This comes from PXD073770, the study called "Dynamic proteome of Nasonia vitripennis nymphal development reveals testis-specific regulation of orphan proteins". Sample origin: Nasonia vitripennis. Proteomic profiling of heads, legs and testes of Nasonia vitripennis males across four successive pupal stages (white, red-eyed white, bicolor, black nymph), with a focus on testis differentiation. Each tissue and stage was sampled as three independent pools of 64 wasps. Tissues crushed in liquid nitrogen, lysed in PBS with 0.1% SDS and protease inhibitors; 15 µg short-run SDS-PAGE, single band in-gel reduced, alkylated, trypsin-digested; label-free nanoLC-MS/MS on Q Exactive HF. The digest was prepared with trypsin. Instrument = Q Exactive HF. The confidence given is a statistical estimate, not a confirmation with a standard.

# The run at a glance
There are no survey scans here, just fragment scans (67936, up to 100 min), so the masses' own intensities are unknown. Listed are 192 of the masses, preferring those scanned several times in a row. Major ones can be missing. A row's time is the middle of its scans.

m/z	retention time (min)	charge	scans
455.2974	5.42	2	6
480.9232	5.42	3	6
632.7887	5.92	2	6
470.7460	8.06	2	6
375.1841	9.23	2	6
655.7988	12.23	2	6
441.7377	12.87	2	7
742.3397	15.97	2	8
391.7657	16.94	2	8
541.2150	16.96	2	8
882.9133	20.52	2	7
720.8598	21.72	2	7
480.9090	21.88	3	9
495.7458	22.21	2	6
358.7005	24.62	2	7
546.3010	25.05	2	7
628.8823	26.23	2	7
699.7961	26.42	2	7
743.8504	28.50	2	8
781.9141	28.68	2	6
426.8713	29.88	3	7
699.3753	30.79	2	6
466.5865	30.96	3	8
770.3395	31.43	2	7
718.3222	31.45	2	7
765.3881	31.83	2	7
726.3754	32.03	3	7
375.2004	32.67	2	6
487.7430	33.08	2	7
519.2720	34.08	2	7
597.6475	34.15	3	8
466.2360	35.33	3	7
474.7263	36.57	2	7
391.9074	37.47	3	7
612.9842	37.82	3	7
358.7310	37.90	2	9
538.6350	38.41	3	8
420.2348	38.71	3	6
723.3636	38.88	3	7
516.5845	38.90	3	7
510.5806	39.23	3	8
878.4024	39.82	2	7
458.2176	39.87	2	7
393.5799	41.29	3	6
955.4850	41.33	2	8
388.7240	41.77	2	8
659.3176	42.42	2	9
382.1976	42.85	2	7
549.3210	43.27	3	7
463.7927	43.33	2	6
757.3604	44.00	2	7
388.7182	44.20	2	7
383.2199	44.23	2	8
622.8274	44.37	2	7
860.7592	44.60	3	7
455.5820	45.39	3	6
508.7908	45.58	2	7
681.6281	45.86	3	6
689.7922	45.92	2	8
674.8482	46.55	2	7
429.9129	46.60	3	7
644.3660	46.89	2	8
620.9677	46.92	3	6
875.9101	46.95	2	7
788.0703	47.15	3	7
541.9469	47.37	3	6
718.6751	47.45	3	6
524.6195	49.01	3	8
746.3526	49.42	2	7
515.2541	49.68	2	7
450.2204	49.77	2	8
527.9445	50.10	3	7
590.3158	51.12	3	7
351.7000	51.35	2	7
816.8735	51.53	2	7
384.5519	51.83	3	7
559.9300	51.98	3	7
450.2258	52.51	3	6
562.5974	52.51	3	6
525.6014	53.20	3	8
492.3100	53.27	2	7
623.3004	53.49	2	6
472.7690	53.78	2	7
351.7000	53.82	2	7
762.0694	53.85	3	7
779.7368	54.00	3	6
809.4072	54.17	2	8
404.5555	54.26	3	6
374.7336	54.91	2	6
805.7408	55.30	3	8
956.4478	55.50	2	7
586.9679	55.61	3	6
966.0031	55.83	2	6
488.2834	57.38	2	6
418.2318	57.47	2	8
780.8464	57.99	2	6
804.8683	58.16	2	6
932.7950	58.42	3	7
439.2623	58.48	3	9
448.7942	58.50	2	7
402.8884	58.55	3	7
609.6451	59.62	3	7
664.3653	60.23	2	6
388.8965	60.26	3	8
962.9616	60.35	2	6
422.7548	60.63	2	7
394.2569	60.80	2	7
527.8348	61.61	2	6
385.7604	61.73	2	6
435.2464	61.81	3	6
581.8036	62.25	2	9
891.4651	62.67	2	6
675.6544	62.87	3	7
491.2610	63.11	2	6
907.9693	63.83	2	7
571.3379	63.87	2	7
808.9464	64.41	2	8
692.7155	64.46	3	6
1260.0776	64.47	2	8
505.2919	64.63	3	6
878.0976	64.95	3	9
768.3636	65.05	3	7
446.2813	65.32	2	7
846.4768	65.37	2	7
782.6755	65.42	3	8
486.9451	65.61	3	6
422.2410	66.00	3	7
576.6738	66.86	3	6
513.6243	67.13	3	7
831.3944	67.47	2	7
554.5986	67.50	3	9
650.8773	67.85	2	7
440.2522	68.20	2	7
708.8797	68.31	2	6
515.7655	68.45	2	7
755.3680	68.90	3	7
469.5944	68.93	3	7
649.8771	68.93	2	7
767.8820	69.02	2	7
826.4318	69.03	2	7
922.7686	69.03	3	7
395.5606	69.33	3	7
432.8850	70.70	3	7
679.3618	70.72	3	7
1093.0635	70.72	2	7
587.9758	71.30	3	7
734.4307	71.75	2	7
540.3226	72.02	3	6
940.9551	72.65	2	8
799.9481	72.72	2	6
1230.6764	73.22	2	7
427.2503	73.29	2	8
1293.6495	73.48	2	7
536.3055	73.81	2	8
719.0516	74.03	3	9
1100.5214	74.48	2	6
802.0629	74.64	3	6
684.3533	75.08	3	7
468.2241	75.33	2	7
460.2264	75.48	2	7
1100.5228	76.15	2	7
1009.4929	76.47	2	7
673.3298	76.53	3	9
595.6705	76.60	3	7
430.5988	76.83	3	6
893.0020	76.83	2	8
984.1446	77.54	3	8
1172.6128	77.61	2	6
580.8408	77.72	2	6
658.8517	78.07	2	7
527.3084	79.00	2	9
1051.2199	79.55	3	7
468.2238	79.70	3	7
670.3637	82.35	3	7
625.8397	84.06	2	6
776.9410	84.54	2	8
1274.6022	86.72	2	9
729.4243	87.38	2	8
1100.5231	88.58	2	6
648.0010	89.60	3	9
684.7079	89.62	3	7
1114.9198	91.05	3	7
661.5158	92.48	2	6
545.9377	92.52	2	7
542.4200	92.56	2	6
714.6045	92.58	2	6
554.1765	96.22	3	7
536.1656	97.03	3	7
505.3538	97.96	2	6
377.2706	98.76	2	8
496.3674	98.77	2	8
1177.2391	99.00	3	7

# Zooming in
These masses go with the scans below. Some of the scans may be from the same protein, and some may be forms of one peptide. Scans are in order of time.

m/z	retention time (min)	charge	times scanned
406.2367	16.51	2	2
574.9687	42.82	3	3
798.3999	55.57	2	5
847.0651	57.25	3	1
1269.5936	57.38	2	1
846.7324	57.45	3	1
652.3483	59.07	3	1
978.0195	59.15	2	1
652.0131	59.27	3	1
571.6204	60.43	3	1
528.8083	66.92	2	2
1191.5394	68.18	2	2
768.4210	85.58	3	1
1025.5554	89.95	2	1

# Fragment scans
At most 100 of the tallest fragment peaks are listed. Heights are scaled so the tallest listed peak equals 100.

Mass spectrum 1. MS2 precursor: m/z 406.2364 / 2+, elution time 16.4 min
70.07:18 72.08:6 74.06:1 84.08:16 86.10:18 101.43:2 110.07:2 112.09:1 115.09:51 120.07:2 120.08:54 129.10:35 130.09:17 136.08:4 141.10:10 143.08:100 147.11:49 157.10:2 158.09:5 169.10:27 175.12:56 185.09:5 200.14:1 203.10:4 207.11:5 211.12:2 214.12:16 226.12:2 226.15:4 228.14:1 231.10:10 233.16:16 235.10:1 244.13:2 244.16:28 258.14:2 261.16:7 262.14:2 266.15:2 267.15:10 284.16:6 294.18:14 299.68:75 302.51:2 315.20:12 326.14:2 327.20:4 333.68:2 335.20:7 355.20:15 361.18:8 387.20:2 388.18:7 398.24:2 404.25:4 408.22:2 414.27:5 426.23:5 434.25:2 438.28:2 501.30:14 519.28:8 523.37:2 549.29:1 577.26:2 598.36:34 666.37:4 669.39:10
Labelled peaks:
m/z 147.11: y1
m/z 244.16: y2
m/z 315.20: y3
m/z 414.27: y4
m/z 501.30: y5
m/z 598.36: y6
m/z 299.68: y6++
m/z 669.39: y7
m/z 335.20: y7++
m/z 143.08: b2
m/z 214.12: b3
m/z 129.10: y1-H2O
m/z 130.09: y1-NH3
m/z 226.15: y2-H2O
m/z 115.09: a2
m/z 141.10: int AP-CO
m/z 157.10: int PS-CO
m/z 169.10: int AP
m/z 185.09: int PS
m/z 258.14: int SVA
m/z 266.15: int PSV-H2O
m/z 284.16: int PSV
m/z 355.20: int APSV
m/z 70.07: immonium P
m/z 72.08: immonium V
m/z 84.08: immonium K-NH3
Peptide call: AAAPSVAPK
Chance of being right: 99%

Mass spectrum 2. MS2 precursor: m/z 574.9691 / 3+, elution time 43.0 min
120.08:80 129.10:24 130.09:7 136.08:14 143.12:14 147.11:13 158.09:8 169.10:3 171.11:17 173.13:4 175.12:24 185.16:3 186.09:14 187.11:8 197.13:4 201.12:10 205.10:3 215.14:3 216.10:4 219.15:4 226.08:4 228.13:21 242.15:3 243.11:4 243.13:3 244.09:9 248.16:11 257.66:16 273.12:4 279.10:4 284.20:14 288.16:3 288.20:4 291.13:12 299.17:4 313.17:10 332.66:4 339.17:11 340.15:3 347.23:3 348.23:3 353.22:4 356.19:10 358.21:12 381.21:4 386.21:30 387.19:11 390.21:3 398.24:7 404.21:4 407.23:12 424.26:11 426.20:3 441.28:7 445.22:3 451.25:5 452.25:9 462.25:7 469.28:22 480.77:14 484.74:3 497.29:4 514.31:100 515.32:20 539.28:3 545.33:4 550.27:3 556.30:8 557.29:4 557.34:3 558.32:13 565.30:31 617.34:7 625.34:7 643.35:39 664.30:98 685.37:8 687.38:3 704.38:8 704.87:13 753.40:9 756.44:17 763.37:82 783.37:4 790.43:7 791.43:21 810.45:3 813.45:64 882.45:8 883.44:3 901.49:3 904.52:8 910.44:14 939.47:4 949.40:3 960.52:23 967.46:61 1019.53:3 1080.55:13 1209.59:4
Labelled peaks:
m/z 147.11: y1
m/z 514.31: y4
m/z 257.66: y4++
m/z 643.35: y5
m/z 756.44: y6
m/z 813.45: y7
m/z 407.23: y7++
m/z 960.52: y8
m/z 480.77: y8++
m/z 386.21: b3
m/z 664.30: b5
m/z 332.66: b5++
m/z 763.37: b6
m/z 910.44: b7
m/z 967.46: b8
m/z 1080.55: b9
m/z 1209.59: b10
m/z 129.10: y1-H2O
m/z 130.09: y1-NH3
m/z 497.29: y4-NH3
m/z 625.34: y5-H2O
m/z 313.17: y5-H2O++
m/z 143.12: int GL-CO
m/z 171.11: int GL
m/z 205.10: int FG
m/z 215.14: int LE-CO
m/z 243.13: int LE
m/z 279.10: int YD
m/z 120.08: immonium F
m/z 136.08: immonium Y
Peptide call: RTQYDVFGLEPNRK
Chance of being right: 99%

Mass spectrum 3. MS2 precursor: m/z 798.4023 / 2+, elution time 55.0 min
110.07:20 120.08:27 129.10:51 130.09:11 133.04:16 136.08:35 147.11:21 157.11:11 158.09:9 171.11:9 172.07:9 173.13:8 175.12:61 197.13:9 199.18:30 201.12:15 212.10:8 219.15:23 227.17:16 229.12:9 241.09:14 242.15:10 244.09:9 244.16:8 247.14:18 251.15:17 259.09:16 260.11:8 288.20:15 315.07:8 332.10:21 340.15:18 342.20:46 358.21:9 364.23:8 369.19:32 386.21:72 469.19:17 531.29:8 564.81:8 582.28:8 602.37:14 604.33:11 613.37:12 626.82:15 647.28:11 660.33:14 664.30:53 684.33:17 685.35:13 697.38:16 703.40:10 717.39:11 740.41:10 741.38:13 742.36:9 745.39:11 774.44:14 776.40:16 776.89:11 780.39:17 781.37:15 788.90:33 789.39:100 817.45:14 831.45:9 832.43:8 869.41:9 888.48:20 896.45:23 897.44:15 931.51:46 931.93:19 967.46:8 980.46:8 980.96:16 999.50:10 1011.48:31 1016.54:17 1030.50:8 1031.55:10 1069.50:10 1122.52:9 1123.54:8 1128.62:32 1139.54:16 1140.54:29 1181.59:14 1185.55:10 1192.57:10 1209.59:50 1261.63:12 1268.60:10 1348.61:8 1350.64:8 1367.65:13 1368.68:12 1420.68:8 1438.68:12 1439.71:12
Labelled peaks:
m/z 175.12: y1
m/z 832.43: y7
m/z 931.51: y8
m/z 1438.68: y12
m/z 386.21: b3
m/z 664.30: b5
m/z 967.46: b8
m/z 1209.59: b10
m/z 1420.68: b12
m/z 157.11: y1-H2O
m/z 158.09: y1-NH3
m/z 369.19: b3-NH3
m/z 647.28: b5-NH3
m/z 1192.57: b10-NH3
m/z 1181.59: a10
m/z 788.90: prec-H2O++
m/z 789.39: prec-NH3++
m/z 120.08: immonium F
m/z 136.08: immonium Y
Peptide call: RTQYDVFGLEPNR as its M+1 isotope
Chance of being right: 99%

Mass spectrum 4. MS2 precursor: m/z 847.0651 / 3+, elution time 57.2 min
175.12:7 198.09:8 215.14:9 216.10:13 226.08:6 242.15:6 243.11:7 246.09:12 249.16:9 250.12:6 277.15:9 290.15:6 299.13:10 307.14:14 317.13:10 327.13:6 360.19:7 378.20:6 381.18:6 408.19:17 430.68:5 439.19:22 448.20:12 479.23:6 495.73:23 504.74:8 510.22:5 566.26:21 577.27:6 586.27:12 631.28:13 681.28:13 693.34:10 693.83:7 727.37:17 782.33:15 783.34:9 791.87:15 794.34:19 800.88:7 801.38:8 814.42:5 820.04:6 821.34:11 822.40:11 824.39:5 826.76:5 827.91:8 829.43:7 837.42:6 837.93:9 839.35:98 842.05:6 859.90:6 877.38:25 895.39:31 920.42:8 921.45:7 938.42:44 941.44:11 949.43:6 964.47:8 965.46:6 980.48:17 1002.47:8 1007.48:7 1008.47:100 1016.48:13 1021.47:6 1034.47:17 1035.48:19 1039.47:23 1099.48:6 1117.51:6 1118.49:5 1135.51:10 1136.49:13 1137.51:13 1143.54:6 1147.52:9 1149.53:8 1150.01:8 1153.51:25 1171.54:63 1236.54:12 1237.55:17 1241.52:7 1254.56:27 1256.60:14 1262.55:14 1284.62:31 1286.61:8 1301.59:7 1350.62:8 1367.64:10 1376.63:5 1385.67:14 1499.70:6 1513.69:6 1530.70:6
Labelled peaks:
m/z 307.14: y2
m/z 408.19: y3
m/z 479.23: y4
m/z 566.26: y5
m/z 681.28: y6
m/z 782.33: y7
m/z 839.35: y8
m/z 938.42: y9
m/z 1039.47: y10
m/z 1153.51: y11
m/z 577.27: y11++
m/z 1254.56: y12
m/z 1367.64: y13
m/z 1530.70: y14
m/z 822.40: y15++
m/z 631.28: b6
m/z 794.34: b7
m/z 895.39: b8
m/z 448.20: b8++
m/z 1008.47: b9
m/z 504.74: b9++
m/z 1171.54: b10
m/z 586.27: b10++
m/z 1284.62: b11
m/z 1385.67: b12
m/z 693.34: b12++
m/z 1499.70: b13
m/z 800.88: b14++
m/z 821.34: y8-H2O
m/z 920.42: y9-H2O
m/z 1021.47: y10-H2O
m/z 1135.51: y11-H2O
m/z 1136.49: y11-NH3
m/z 1236.54: y12-H2O
m/z 1237.55: y12-NH3
m/z 1350.62: y13-NH3
m/z 1513.69: y14-NH3
m/z 1002.47: y18-H2O++
m/z 250.12: b5-H2O++
m/z 877.38: b8-H2O
m/z 439.19: b8-H2O++
m/z 495.73: b9-H2O++
m/z 791.87: b14-H2O++
m/z 980.48: a9
m/z 1143.54: a10
m/z 198.09: int TN-H2O
m/z 215.14: int TI
m/z 216.10: int TN
m/z 249.16: int IY-CO
m/z 277.15: int IY
m/z 360.19: int YTI-H2O
m/z 378.20: int YTI
m/z 801.38: b14++ iso1
Peptide call: RSDTGNYTIYLTNTVGTDSATC[+57.0215]K as its M+1 isotope
Chance of being right: 99%

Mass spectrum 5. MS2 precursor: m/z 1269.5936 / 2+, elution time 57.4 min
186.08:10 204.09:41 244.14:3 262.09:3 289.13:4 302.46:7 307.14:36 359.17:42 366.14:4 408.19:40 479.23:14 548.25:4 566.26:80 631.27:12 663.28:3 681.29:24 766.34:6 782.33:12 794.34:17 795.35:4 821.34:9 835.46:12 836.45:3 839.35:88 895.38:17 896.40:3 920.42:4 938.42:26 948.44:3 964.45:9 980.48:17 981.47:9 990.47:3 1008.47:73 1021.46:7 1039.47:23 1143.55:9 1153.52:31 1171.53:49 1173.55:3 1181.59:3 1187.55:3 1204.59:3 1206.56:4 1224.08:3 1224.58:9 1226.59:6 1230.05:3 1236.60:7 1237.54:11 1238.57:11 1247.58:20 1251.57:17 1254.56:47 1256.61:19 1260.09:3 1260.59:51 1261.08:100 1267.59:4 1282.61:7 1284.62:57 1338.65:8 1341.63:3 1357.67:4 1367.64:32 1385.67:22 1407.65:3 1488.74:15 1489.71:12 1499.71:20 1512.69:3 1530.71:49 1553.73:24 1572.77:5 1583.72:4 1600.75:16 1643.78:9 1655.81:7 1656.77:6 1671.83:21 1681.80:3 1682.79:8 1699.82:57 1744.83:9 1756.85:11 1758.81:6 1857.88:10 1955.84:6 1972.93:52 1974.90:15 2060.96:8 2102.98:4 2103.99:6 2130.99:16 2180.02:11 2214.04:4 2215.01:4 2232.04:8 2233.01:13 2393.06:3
Labelled peaks:
m/z 307.14: y2
m/z 408.19: y3
m/z 479.23: y4
m/z 566.26: y5
m/z 681.29: y6
m/z 782.33: y7
m/z 839.35: y8
m/z 938.42: y9
m/z 1039.47: y10
m/z 1153.52: y11
m/z 1254.56: y12
m/z 1367.64: y13
m/z 1530.71: y14
m/z 1643.78: y15
m/z 1744.83: y16
m/z 2180.02: y20
m/z 244.14: b2
m/z 359.17: b3
m/z 631.27: b6
m/z 794.34: b7
m/z 895.38: b8
m/z 1008.47: b9
m/z 1171.53: b10
m/z 1284.62: b11
m/z 1385.67: b12
m/z 1499.71: b13
m/z 1600.75: b14
m/z 1699.82: b15
m/z 1756.85: b16
m/z 1857.88: b17
m/z 1972.93: b18
m/z 2130.99: b20
m/z 2232.04: b21
m/z 289.13: y2-H2O
m/z 548.25: y5-H2O
m/z 663.28: y6-H2O
m/z 821.34: y8-H2O
m/z 920.42: y9-H2O
m/z 1021.46: y10-H2O
m/z 1237.54: y12-NH3
m/z 1512.69: y14-H2O
m/z 2060.96: y19-H2O
m/z 990.47: b9-H2O
m/z 1267.59: b11-NH3
m/z 1583.72: b14-NH3
m/z 1681.80: b15-H2O
m/z 1682.79: b15-NH3
m/z 2214.04: b21-H2O
m/z 2215.01: b21-NH3
m/z 766.34: a7
m/z 980.48: a9
m/z 1143.55: a10
m/z 1357.67: a12
m/z 1572.77: a14
m/z 1671.83: a15
m/z 2102.98: a20
m/z 1260.59: prec-H2O++
m/z 1261.08: prec-NH3++
m/z 262.09: int TC[+57.0215]
m/z 2103.99: a20 iso1
Peptide call: RSDTGNYTIYLTNTVGTDSATC[+57.0215]K
Chance of being right: 99%

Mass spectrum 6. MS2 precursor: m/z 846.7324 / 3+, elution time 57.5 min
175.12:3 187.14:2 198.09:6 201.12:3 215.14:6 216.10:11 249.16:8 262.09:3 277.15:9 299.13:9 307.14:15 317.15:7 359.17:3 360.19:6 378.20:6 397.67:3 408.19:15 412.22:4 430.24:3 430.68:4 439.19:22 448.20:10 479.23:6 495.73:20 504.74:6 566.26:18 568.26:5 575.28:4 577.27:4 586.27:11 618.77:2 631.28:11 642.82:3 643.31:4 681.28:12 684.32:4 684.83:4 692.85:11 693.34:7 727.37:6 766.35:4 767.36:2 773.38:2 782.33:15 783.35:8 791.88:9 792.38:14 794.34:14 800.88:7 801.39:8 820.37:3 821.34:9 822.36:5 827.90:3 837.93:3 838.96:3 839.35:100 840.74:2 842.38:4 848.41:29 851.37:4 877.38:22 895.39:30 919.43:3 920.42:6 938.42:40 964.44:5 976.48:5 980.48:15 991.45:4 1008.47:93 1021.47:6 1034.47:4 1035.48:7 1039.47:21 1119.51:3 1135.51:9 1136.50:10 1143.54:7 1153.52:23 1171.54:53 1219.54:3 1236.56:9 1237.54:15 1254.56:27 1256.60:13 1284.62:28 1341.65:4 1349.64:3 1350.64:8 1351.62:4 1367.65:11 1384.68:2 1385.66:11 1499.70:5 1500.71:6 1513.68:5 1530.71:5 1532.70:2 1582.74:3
Same neutral mass as scan 5, at another charge and at about the same time. The peaks in common include scan 5's y7, y8, y9, y10, y11, y12, y13 and y14.
Labelled peaks:
m/z 307.14: y2
m/z 408.19: y3
m/z 479.23: y4
m/z 566.26: y5
m/z 681.28: y6
m/z 782.33: y7
m/z 839.35: y8
m/z 938.42: y9
m/z 1039.47: y10
m/z 1153.52: y11
m/z 1254.56: y12
m/z 1367.65: y13
m/z 684.32: y13++
m/z 1530.71: y14
m/z 359.17: b3
m/z 631.28: b6
m/z 794.34: b7
m/z 397.67: b7++
m/z 895.39: b8
m/z 448.20: b8++
m/z 1008.47: b9
m/z 504.74: b9++
m/z 1171.54: b10
m/z 586.27: b10++
m/z 1284.62: b11
m/z 1385.66: b12
m/z 693.34: b12++
m/z 1499.70: b13
m/z 800.88: b14++
m/z 821.34: y8-H2O
m/z 1135.51: y11-H2O
m/z 1136.50: y11-NH3
m/z 568.26: y11-H2O++
m/z 1236.56: y12-H2O
m/z 1237.54: y12-NH3
m/z 618.77: y12-H2O++
m/z 1349.64: y13-H2O
m/z 1513.68: y14-NH3
m/z 877.38: b8-H2O
m/z 439.19: b8-H2O++
m/z 991.45: b9-NH3
m/z 495.73: b9-H2O++
m/z 1582.74: b14-H2O
m/z 791.88: b14-H2O++
m/z 766.35: a7
m/z 980.48: a9
m/z 1143.54: a10
m/z 187.14: int TI-CO
m/z 198.09: int TN-H2O
m/z 201.12: int TV
m/z 215.14: int TI
m/z 216.10: int TN
m/z 249.16: int IY-CO
m/z 262.09: int TC[+57.0215]
m/z 277.15: int IY
m/z 299.13: int TNT-H2O
m/z 317.15: int TNT
m/z 360.19: int YTI-H2O
m/z 378.20: int YTI
m/z 792.38: b14-H2O++ iso1
m/z 801.39: b14++ iso1
m/z 1500.71: b13 iso1
Peptide call: RSDTGNYTIYLTNTVGTDSATC[+57.0215]K
Chance of being right: 99%

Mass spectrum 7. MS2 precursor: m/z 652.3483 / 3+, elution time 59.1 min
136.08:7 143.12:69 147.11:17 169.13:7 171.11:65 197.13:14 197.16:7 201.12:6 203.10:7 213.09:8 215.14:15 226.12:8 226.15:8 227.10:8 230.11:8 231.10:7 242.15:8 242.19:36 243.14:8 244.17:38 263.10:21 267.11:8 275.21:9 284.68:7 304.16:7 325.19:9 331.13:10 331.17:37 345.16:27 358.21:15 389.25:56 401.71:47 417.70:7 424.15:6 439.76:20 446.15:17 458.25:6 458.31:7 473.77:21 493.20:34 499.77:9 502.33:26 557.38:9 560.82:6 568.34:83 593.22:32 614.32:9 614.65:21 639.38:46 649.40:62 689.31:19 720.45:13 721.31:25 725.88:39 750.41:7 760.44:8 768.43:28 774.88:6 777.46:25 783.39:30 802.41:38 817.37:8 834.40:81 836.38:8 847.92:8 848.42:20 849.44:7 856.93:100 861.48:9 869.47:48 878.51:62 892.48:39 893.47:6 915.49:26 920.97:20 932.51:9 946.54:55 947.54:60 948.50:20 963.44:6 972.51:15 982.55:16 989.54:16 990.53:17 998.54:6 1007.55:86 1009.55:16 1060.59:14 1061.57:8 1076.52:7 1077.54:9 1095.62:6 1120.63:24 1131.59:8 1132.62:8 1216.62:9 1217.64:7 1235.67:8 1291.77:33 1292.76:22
Labelled peaks:
m/z 147.11: y1
m/z 275.21: y2
m/z 502.33: y4
m/z 649.40: y5
m/z 777.46: y6
m/z 878.51: y7
m/z 439.76: y7++
m/z 1007.55: y8
m/z 1120.63: y9
m/z 560.82: y9++
m/z 1235.67: y10
m/z 725.88: y12++
m/z 856.93: y14++
m/z 920.97: y15++
m/z 614.32: y15+++
m/z 242.19: b2
m/z 389.25: b3
m/z 834.40: b7
m/z 417.70: b7++
m/z 1076.52: b9
m/z 783.39: b13++
m/z 760.44: y6-NH3
m/z 861.48: y7-NH3
m/z 989.54: y8-H2O
m/z 990.53: y8-NH3
m/z 1217.64: y10-H2O
m/z 847.92: y14-H2O++
m/z 848.42: y14-NH3++
m/z 817.37: b7-NH3
m/z 774.88: b13-NH3++
m/z 446.15: int DTND
m/z 614.65: y15+++ iso1
m/z 1077.54: b9 iso1
Peptide call: IKFDTNDIETQFINKK as its M+1 isotope
Chance of being right: 99%

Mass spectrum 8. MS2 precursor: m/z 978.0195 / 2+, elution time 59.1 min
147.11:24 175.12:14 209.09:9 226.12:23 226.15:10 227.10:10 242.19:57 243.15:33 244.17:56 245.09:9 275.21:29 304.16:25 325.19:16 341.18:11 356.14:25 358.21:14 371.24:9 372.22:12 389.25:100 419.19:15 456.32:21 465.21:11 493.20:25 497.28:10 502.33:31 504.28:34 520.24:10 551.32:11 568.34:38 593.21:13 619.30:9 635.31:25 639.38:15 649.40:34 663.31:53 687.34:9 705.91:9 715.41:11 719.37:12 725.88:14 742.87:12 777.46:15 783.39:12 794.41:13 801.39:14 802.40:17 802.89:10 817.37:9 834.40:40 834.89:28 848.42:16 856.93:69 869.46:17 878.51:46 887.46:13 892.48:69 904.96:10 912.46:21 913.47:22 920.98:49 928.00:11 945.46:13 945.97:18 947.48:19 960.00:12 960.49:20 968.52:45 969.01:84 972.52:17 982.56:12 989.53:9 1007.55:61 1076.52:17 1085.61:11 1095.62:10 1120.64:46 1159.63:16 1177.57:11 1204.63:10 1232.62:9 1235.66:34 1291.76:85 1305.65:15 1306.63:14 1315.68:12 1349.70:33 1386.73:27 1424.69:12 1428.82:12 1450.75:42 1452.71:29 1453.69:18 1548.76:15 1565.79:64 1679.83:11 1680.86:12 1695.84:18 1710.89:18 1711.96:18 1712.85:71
Labelled peaks:
m/z 147.11: y1
m/z 275.21: y2
m/z 502.33: y4
m/z 649.40: y5
m/z 777.46: y6
m/z 878.51: y7
m/z 1007.55: y8
m/z 1120.64: y9
m/z 1235.66: y10
m/z 1349.70: y11
m/z 1450.75: y12
m/z 725.88: y12++
m/z 1712.85: y14
m/z 856.93: y14++
m/z 920.98: y15++
m/z 242.19: b2
m/z 389.25: b3
m/z 504.28: b4
m/z 719.37: b6
m/z 834.40: b7
m/z 947.48: b8
m/z 1076.52: b9
m/z 1177.57: b10
m/z 1452.71: b12
m/z 1565.79: b13
m/z 783.39: b13++
m/z 1679.83: b14
m/z 1695.84: y14-NH3
m/z 848.42: y14-NH3++
m/z 912.46: y15-NH3++
m/z 371.24: b3-H2O
m/z 372.22: b3-NH3
m/z 817.37: b7-NH3
m/z 1548.76: b13-NH3
m/z 968.52: prec-H2O++
m/z 969.01: prec-NH3++
m/z 243.15: int NK
Peptide call: IKFDTNDIETQFINKK as its M+1 isotope
Chance of being right: 99%

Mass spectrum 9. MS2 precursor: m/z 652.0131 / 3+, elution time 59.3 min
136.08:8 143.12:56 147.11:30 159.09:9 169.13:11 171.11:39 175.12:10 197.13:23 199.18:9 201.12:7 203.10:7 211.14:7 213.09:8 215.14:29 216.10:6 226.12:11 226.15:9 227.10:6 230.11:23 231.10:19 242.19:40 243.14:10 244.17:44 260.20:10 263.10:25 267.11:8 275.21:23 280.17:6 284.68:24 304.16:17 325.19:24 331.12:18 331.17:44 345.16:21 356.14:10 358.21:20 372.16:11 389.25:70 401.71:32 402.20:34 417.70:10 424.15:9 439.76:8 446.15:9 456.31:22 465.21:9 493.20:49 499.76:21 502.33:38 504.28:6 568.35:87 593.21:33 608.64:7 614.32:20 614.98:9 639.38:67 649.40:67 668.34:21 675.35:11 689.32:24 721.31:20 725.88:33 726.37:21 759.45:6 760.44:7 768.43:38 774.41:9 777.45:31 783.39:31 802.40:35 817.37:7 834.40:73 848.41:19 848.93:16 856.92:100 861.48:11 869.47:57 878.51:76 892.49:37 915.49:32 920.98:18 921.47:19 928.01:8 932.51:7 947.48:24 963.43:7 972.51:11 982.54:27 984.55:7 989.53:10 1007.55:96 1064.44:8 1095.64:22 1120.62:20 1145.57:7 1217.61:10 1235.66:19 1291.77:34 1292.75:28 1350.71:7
Labelled peaks:
m/z 147.11: y1
m/z 275.21: y2
m/z 502.33: y4
m/z 649.40: y5
m/z 777.45: y6
m/z 878.51: y7
m/z 439.76: y7++
m/z 1007.55: y8
m/z 1120.62: y9
m/z 1235.66: y10
m/z 675.35: y11++
m/z 725.88: y12++
m/z 856.92: y14++
m/z 614.32: y15+++
m/z 242.19: b2
m/z 389.25: b3
m/z 504.28: b4
m/z 834.40: b7
m/z 417.70: b7++
m/z 947.48: b8
m/z 783.39: b13++
m/z 861.48: y7-NH3
m/z 989.53: y8-H2O
m/z 848.41: y14-NH3++
m/z 817.37: b7-NH3
m/z 331.12: int DTN
m/z 446.15: int DTND
Peptide call: IKFDTNDIETQFINKK
Chance of being right: 99%
Likely co-fragmented peptide: VAPEEHPVLLTEAPLNPK (3+, m/z 652.03): b2 171.11, y2 244.17, y3 358.21, y5 568.35, y6 639.38, y7 768.43, y8 869.47, b9 972.51, y9 982.54, y10 1095.64

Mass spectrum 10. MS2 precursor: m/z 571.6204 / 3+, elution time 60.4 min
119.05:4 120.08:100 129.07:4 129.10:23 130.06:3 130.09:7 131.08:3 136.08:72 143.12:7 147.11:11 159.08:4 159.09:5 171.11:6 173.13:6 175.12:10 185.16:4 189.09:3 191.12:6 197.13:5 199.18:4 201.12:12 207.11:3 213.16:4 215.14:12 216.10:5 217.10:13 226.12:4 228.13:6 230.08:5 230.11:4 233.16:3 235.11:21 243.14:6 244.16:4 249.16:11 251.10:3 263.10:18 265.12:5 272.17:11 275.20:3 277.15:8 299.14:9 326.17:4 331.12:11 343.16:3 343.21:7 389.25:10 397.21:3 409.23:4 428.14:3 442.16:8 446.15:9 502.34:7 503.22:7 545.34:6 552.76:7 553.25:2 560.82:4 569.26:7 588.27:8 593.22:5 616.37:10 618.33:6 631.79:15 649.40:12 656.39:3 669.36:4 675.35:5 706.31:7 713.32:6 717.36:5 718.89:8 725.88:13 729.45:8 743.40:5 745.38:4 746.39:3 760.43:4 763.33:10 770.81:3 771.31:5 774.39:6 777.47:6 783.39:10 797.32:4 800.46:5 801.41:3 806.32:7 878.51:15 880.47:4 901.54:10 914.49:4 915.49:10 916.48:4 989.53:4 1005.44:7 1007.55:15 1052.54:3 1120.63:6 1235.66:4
Compared with scan 9, the neutral mass is about 241.18 Da lighter. The peaks in common include scan 9's y5, y6, y7, y8, y9, y10, y11++ and y12++. Moved by the same mass: that scan's b4 to 263.10 (b2 here), b7 to 593.22 (b5 here), b8 to 706.31 (b6 here).
Labelled peaks:
m/z 147.11: y1
m/z 275.20: y2
m/z 389.25: y3
m/z 502.34: y4
m/z 649.40: y5
m/z 777.47: y6
m/z 878.51: y7
m/z 1007.55: y8
m/z 1120.63: y9
m/z 560.82: y9++
m/z 1235.66: y10
m/z 618.33: y10++
m/z 675.35: y11++
m/z 725.88: y12++
m/z 783.39: y13++
m/z 263.10: b2
m/z 593.22: b5
m/z 706.31: b6
m/z 129.10: y1-H2O
m/z 130.09: y1-NH3
m/z 760.43: y6-NH3
m/z 989.53: y8-H2O
m/z 717.36: y12-NH3++
m/z 774.39: y13-H2O++
m/z 235.11: a2
m/z 331.12: int DTN
m/z 343.16: int NDI
m/z 446.15: int DTND
m/z 120.08: immonium F
Peptide call: FDTNDIETQFINKK
Chance of being right: 99%

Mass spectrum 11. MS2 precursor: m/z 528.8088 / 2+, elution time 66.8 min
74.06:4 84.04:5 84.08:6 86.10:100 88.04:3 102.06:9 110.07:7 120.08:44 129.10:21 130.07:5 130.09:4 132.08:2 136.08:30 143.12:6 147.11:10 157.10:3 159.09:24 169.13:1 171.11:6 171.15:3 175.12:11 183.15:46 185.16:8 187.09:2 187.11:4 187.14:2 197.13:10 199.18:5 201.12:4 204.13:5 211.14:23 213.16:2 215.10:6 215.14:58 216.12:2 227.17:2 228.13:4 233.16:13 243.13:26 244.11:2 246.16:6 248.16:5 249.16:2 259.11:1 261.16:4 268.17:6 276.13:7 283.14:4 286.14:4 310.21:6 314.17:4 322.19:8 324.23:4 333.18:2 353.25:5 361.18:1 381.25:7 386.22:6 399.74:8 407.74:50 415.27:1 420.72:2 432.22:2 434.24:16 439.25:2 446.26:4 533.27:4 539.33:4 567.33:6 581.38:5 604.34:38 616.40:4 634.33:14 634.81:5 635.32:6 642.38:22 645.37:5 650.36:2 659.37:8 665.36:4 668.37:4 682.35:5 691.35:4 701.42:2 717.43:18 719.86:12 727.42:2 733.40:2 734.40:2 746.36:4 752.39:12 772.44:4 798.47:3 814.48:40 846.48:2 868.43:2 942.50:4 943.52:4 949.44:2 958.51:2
Labelled peaks:
m/z 147.11: y1
m/z 248.16: y2
m/z 434.24: y3
m/z 604.34: y5
m/z 717.43: y6
m/z 814.48: y7
m/z 407.74: y7++
m/z 943.52: y8
m/z 243.13: b2
m/z 129.10: y1-H2O
m/z 130.09: y1-NH3
m/z 215.14: a2
m/z 183.15: int PI-CO
m/z 211.14: int PI
m/z 268.17: int PIG
m/z 381.25: int PIGI
m/z 567.33: int PIGIW
m/z 668.37: int PIGIWT
m/z 74.06: immonium T
m/z 84.04: immonium E-H2O
m/z 84.08: immonium K-NH3
m/z 86.10: immonium L/I
m/z 102.06: immonium E
m/z 159.09: immonium W
Peptide call: LEPIGIWTK
Chance of being right: 99%
Likely co-fragmented peptide: LGGWPVLEGK (2+, m/z 528.30): b2 171.11, y2 204.13, b3 228.13, y3 333.18, y4 446.26, y6 642.38, y9 942.50

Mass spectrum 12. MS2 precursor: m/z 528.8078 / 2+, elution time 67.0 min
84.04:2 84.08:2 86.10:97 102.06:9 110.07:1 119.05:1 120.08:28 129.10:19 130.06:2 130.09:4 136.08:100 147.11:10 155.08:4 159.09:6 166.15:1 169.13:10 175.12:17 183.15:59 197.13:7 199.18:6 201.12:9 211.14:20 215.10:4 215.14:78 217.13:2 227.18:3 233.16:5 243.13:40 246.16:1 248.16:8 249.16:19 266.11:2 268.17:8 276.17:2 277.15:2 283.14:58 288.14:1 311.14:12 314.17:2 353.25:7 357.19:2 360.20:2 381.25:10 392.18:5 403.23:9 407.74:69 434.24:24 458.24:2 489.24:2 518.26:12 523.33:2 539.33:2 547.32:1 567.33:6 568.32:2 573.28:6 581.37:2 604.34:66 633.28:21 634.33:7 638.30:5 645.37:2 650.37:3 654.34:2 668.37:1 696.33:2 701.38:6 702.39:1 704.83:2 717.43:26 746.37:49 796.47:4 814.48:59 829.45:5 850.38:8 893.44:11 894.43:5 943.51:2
The same precursor as scan 11 and at about the same time. The peaks in common include scan 11's b2, y1, y2, y3, y5, y6, y7 and y7++.
Labelled peaks:
m/z 147.11: y1
m/z 248.16: y2
m/z 434.24: y3
m/z 547.32: y4
m/z 604.34: y5
m/z 717.43: y6
m/z 814.48: y7
m/z 407.74: y7++
m/z 243.13: b2
m/z 129.10: y1-H2O
m/z 130.09: y1-NH3
m/z 796.47: y7-H2O
m/z 215.14: a2
m/z 183.15: int PI-CO
m/z 211.14: int PI
m/z 268.17: int PIG
m/z 288.14: int WT
m/z 357.19: int GIW
m/z 381.25: int PIGI
m/z 458.24: int GIWT
m/z 567.33: int PIGIW
m/z 668.37: int PIGIWT
m/z 84.04: immonium E-H2O
m/z 84.08: immonium K-NH3
m/z 86.10: immonium L/I
m/z 102.06: immonium E
m/z 159.09: immonium W
Peptide call: LEPIGIWTK
Chance of being right: 99%
Likely co-fragmented peptide: YFLDDLDR (2+, m/z 528.75): y1 175.12, b2 311.14, y3 403.23, y4 518.26, y5 633.28, y6 746.37

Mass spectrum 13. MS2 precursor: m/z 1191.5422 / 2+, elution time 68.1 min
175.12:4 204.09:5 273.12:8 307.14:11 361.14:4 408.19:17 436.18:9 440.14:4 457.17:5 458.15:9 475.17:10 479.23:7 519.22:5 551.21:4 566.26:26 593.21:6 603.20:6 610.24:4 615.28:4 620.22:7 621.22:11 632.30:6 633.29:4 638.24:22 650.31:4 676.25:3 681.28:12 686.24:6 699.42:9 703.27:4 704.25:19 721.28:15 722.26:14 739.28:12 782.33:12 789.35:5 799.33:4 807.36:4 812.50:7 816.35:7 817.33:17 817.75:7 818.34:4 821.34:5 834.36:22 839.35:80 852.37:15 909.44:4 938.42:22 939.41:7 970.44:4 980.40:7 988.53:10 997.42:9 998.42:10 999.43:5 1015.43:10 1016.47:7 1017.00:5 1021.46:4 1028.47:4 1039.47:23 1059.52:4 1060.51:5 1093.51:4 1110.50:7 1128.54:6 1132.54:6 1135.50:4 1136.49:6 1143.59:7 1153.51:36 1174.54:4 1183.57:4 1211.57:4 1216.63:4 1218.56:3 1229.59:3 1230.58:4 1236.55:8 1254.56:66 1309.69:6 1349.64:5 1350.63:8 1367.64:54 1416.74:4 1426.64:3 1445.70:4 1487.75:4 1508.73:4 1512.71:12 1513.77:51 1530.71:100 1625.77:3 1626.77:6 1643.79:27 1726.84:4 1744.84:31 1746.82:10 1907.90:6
Against scan 5, the neutral mass is about 156.10 Da lighter. The peaks in common include that scan's y9, y10, y11, y12, y13, y14, y15 and y16. Shifted by that mass: that scan's b6 to 475.17 (b5 here), b7 to 638.24 (b6 here), b8 to 739.28 (b7 here), b9 to 852.37 (b8 here), b10 to 1015.43 (b9 here).
Labelled peaks:
m/z 307.14: y2
m/z 408.19: y3
m/z 479.23: y4
m/z 566.26: y5
m/z 681.28: y6
m/z 782.33: y7
m/z 839.35: y8
m/z 938.42: y9
m/z 1039.47: y10
m/z 1153.51: y11
m/z 1254.56: y12
m/z 1367.64: y13
m/z 1530.71: y14
m/z 1643.79: y15
m/z 1744.84: y16
m/z 1907.90: y17
m/z 475.17: b5
m/z 638.24: b6
m/z 739.28: b7
m/z 852.37: b8
m/z 1015.43: b9
m/z 821.34: y8-H2O
m/z 1021.46: y10-H2O
m/z 1135.50: y11-H2O
m/z 1136.49: y11-NH3
m/z 1236.55: y12-H2O
m/z 1349.64: y13-H2O
m/z 1512.71: y14-H2O
m/z 1625.77: y15-H2O
m/z 1626.77: y15-NH3
m/z 1726.84: y16-H2O
m/z 457.17: b5-H2O
m/z 458.15: b5-NH3
m/z 620.22: b6-H2O
m/z 621.22: b6-NH3
m/z 721.28: b7-H2O
m/z 722.26: b7-NH3
m/z 834.36: b8-H2O
m/z 997.42: b9-H2O
m/z 1110.50: b10-H2O
m/z 1426.64: b13-H2O
m/z 610.24: a6
m/z 273.12: int TGN
m/z 436.18: int TGNY
m/z 998.42: b9-H2O iso1
Peptide call: SDTGNYTIYLTNTVGTDSATC[+57.0215]K
Chance of being right: 99%

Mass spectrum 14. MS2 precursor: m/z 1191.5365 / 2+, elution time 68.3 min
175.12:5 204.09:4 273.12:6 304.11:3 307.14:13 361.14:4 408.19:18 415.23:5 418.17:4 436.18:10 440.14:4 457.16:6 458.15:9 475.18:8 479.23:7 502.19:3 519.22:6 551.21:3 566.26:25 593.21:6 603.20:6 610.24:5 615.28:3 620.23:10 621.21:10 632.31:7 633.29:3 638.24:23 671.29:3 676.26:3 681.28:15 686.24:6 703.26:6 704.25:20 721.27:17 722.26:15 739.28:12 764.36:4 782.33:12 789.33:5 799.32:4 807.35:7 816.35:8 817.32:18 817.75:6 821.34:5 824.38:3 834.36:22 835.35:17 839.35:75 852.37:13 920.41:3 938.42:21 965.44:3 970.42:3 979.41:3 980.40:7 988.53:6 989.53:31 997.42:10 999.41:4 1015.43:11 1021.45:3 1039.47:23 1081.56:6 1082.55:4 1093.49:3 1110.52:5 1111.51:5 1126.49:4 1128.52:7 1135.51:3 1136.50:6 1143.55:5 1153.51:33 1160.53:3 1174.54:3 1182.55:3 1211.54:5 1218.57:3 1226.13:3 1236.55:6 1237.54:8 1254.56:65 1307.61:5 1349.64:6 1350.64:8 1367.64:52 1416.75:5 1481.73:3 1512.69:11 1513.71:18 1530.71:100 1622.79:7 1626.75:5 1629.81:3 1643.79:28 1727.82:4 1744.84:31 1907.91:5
The same precursor as scan 13 and at about the same time. Shared peaks include scan 13's y10, y11, y12, y13, y14, y15, y16 and y17.
Labelled peaks:
m/z 307.14: y2
m/z 408.19: y3
m/z 479.23: y4
m/z 566.26: y5
m/z 681.28: y6
m/z 782.33: y7
m/z 839.35: y8
m/z 938.42: y9
m/z 1039.47: y10
m/z 1153.51: y11
m/z 1254.56: y12
m/z 1367.64: y13
m/z 1530.71: y14
m/z 1643.79: y15
m/z 1744.84: y16
m/z 1907.91: y17
m/z 304.11: b3
m/z 475.18: b5
m/z 638.24: b6
m/z 739.28: b7
m/z 852.37: b8
m/z 1015.43: b9
m/z 1128.52: b10
m/z 821.34: y8-H2O
m/z 920.41: y9-H2O
m/z 1021.45: y10-H2O
m/z 1135.51: y11-H2O
m/z 1236.55: y12-H2O
m/z 1237.54: y12-NH3
m/z 1349.64: y13-H2O
m/z 1512.69: y14-H2O
m/z 1626.75: y15-NH3
m/z 1727.82: y16-NH3
m/z 457.16: b5-H2O
m/z 458.15: b5-NH3
m/z 620.23: b6-H2O
m/z 621.21: b6-NH3
m/z 721.27: b7-H2O
m/z 722.26: b7-NH3
m/z 834.36: b8-H2O
m/z 835.35: b8-NH3
m/z 997.42: b9-H2O
m/z 610.24: a6
m/z 824.38: a8
m/z 273.12: int TGN
m/z 436.18: int TGNY
m/z 1350.64: y13-H2O iso1
Peptide call: SDTGNYTIYLTNTVGTDSATC[+57.0215]K
Chance of being right: 99%

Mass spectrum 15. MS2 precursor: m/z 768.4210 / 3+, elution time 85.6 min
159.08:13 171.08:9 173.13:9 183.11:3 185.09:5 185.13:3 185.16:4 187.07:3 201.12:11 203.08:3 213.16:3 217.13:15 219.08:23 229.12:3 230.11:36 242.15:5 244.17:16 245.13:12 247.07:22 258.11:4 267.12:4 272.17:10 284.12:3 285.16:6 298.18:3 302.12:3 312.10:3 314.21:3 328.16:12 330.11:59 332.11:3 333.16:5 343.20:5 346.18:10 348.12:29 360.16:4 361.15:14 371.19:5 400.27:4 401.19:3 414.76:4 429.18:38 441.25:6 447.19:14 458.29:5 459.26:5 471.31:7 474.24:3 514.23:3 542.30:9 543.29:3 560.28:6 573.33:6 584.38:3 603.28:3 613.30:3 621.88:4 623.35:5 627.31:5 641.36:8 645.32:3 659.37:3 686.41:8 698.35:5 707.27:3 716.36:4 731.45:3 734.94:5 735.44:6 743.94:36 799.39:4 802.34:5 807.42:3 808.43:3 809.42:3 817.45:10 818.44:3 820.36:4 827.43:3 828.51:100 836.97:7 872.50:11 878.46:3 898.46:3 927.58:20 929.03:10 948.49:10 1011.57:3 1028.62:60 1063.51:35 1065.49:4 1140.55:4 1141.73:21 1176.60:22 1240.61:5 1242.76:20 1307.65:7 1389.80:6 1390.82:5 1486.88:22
Labelled peaks:
m/z 272.17: y2
m/z 400.27: y3
m/z 471.31: y4
m/z 584.38: y5
m/z 731.45: y6
m/z 828.51: y7
m/z 414.76: y7++
m/z 927.58: y8
m/z 1028.62: y9
m/z 1242.76: y11
m/z 621.88: y11++
m/z 1486.88: y13
m/z 743.94: y13++
m/z 836.97: y15++
m/z 872.50: y16++
m/z 929.03: y17++
m/z 247.07: b2
m/z 348.12: b3
m/z 447.19: b4
m/z 686.41: y12-H2O++
m/z 734.94: y13-H2O++
m/z 735.44: y13-NH3++
m/z 330.11: b3-H2O
m/z 429.18: b4-H2O
m/z 613.30: b6-H2O
m/z 219.08: a2
m/z 159.08: int GE-CO
m/z 173.13: int TV-CO
m/z 183.11: int TV-H2O
m/z 185.13: int IA
m/z 185.16: int VI-CO
m/z 187.07: int GE
m/z 201.12: int TV
m/z 213.16: int VI
m/z 217.13: int PF-CO
m/z 242.15: int IAG
m/z 245.13: int PF
m/z 258.11: int AGE
m/z 284.12: int GEP
m/z 298.18: int TVP
m/z 314.21: int TVI
m/z 328.16: int PFT-H2O
m/z 346.18: int PFT
m/z 371.19: int IAGE
m/z 459.26: int PFTI
Peptide call: DMTVIAGEPFTITVPFIAKPR
Chance of being right: 99%

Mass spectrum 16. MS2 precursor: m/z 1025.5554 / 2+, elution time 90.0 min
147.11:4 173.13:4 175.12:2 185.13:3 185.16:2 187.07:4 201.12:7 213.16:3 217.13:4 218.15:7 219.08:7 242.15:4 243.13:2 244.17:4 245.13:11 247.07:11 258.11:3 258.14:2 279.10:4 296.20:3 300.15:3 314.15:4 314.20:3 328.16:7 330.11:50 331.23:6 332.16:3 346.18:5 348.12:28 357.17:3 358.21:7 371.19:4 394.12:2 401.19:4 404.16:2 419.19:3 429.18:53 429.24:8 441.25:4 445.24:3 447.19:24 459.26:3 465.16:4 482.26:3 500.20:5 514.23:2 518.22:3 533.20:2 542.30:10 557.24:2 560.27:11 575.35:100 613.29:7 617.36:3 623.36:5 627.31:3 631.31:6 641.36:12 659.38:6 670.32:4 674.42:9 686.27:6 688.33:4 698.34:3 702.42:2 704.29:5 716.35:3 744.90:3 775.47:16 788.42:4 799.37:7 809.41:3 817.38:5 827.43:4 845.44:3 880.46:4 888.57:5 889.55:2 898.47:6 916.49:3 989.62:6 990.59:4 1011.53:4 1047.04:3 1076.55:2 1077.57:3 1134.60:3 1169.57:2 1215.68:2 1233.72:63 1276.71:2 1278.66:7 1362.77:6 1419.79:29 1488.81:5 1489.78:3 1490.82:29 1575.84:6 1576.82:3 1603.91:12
Against scan 15, this peptide measures about 253.14 Da lighter. Recurring here: that scan's b2, b3 and b4. Shifted by that mass: scan 15's y5 to 331.23 (y3 here), y7 to 575.35 (y5 here), y8 to 674.42 (y6 here), y9 to 775.47 (y7 here), y13 to 1233.72 (y11 here).
Labelled peaks:
m/z 147.11: y1
m/z 218.15: y2
m/z 331.23: y3
m/z 575.35: y5
m/z 674.42: y6
m/z 775.47: y7
m/z 1233.72: y11
m/z 1362.77: y12
m/z 1419.79: y13
m/z 1490.82: y14
m/z 1603.91: y15
m/z 247.07: b2
m/z 348.12: b3
m/z 447.19: b4
m/z 560.27: b5
m/z 631.31: b6
m/z 688.33: b7
m/z 817.38: b8
m/z 201.12: y2-NH3
m/z 314.20: y3-NH3
m/z 330.11: b3-H2O
m/z 429.18: b4-H2O
m/z 670.32: b7-H2O
m/z 799.37: b8-H2O
m/z 219.08: a2
m/z 419.19: a4
m/z 185.13: int IA
m/z 185.16: int VI-CO
m/z 187.07: int GE
m/z 213.16: int VI
m/z 217.13: int PF-CO
m/z 242.15: int IAG
m/z 245.13: int PF
m/z 258.11: int AGE
m/z 314.15: int MTV-H2O
m/z 328.16: int PFT-H2O
m/z 332.16: int MTV
m/z 346.18: int PFT
m/z 358.21: int PFI
m/z 371.19: int IAGE
m/z 445.24: int TVPF
m/z 459.26: int PFTI
Peptide call: DMTVIAGEPFTITVPFIAK
Chance of being right: 99%

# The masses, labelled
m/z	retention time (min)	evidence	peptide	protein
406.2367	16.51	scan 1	AAAPSVAPK	non-specific serine/threonine protein kinase (A0A7M7T6N7)
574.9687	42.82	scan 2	RTQYDVFGLEPNRK	non-specific serine/threonine protein kinase (A0A7M7T6N7)
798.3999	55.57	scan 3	RTQYDVFGLEPNR as its M+1 isotope	non-specific serine/threonine protein kinase (A0A7M7T6N7)
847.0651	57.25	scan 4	RSDTGNYTIYLTNTVGTDSATC[+57.0215]K as its M+1 isotope	non-specific serine/threonine protein kinase (A0A7M7T6N7)
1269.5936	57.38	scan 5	RSDTGNYTIYLTNTVGTDSATC[+57.0215]K	non-specific serine/threonine protein kinase (A0A7M7T6N7)
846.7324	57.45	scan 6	RSDTGNYTIYLTNTVGTDSATC[+57.0215]K	non-specific serine/threonine protein kinase (A0A7M7T6N7)
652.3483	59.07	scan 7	IKFDTNDIETQFINKK as its M+1 isotope	non-specific serine/threonine protein kinase (A0A7M7T6N7)
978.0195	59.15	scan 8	IKFDTNDIETQFINKK as its M+1 isotope	non-specific serine/threonine protein kinase (A0A7M7T6N7)
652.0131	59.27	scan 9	IKFDTNDIETQFINKK	non-specific serine/threonine protein kinase (A0A7M7T6N7)
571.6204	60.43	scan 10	FDTNDIETQFINKK	non-specific serine/threonine protein kinase (A0A7M7T6N7)
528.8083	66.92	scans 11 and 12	LEPIGIWTK	non-specific serine/threonine protein kinase (A0A7M7T6N7)
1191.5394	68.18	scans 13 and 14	SDTGNYTIYLTNTVGTDSATC[+57.0215]K	non-specific serine/threonine protein kinase (A0A7M7T6N7)
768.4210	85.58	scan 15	DMTVIAGEPFTITVPFIAKPR	non-specific serine/threonine protein kinase (A0A7M7T6N7)
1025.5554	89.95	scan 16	DMTVIAGEPFTITVPFIAK	non-specific serine/threonine protein kinase (A0A7M7T6N7)

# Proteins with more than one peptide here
- Scans 1, 2, 3, 4, 5, 6, 7, 8, 9, 10, 11, 12, 13, 14, 15 and 16: 10 peptides of non-specific serine/threonine protein kinase (A0A7M7T6N7). These scans cover residues 7306-7314, 7323-7343, 7361-7376, 7379-7401, 7448-7456 and 7463-7476 of its 9453 residues.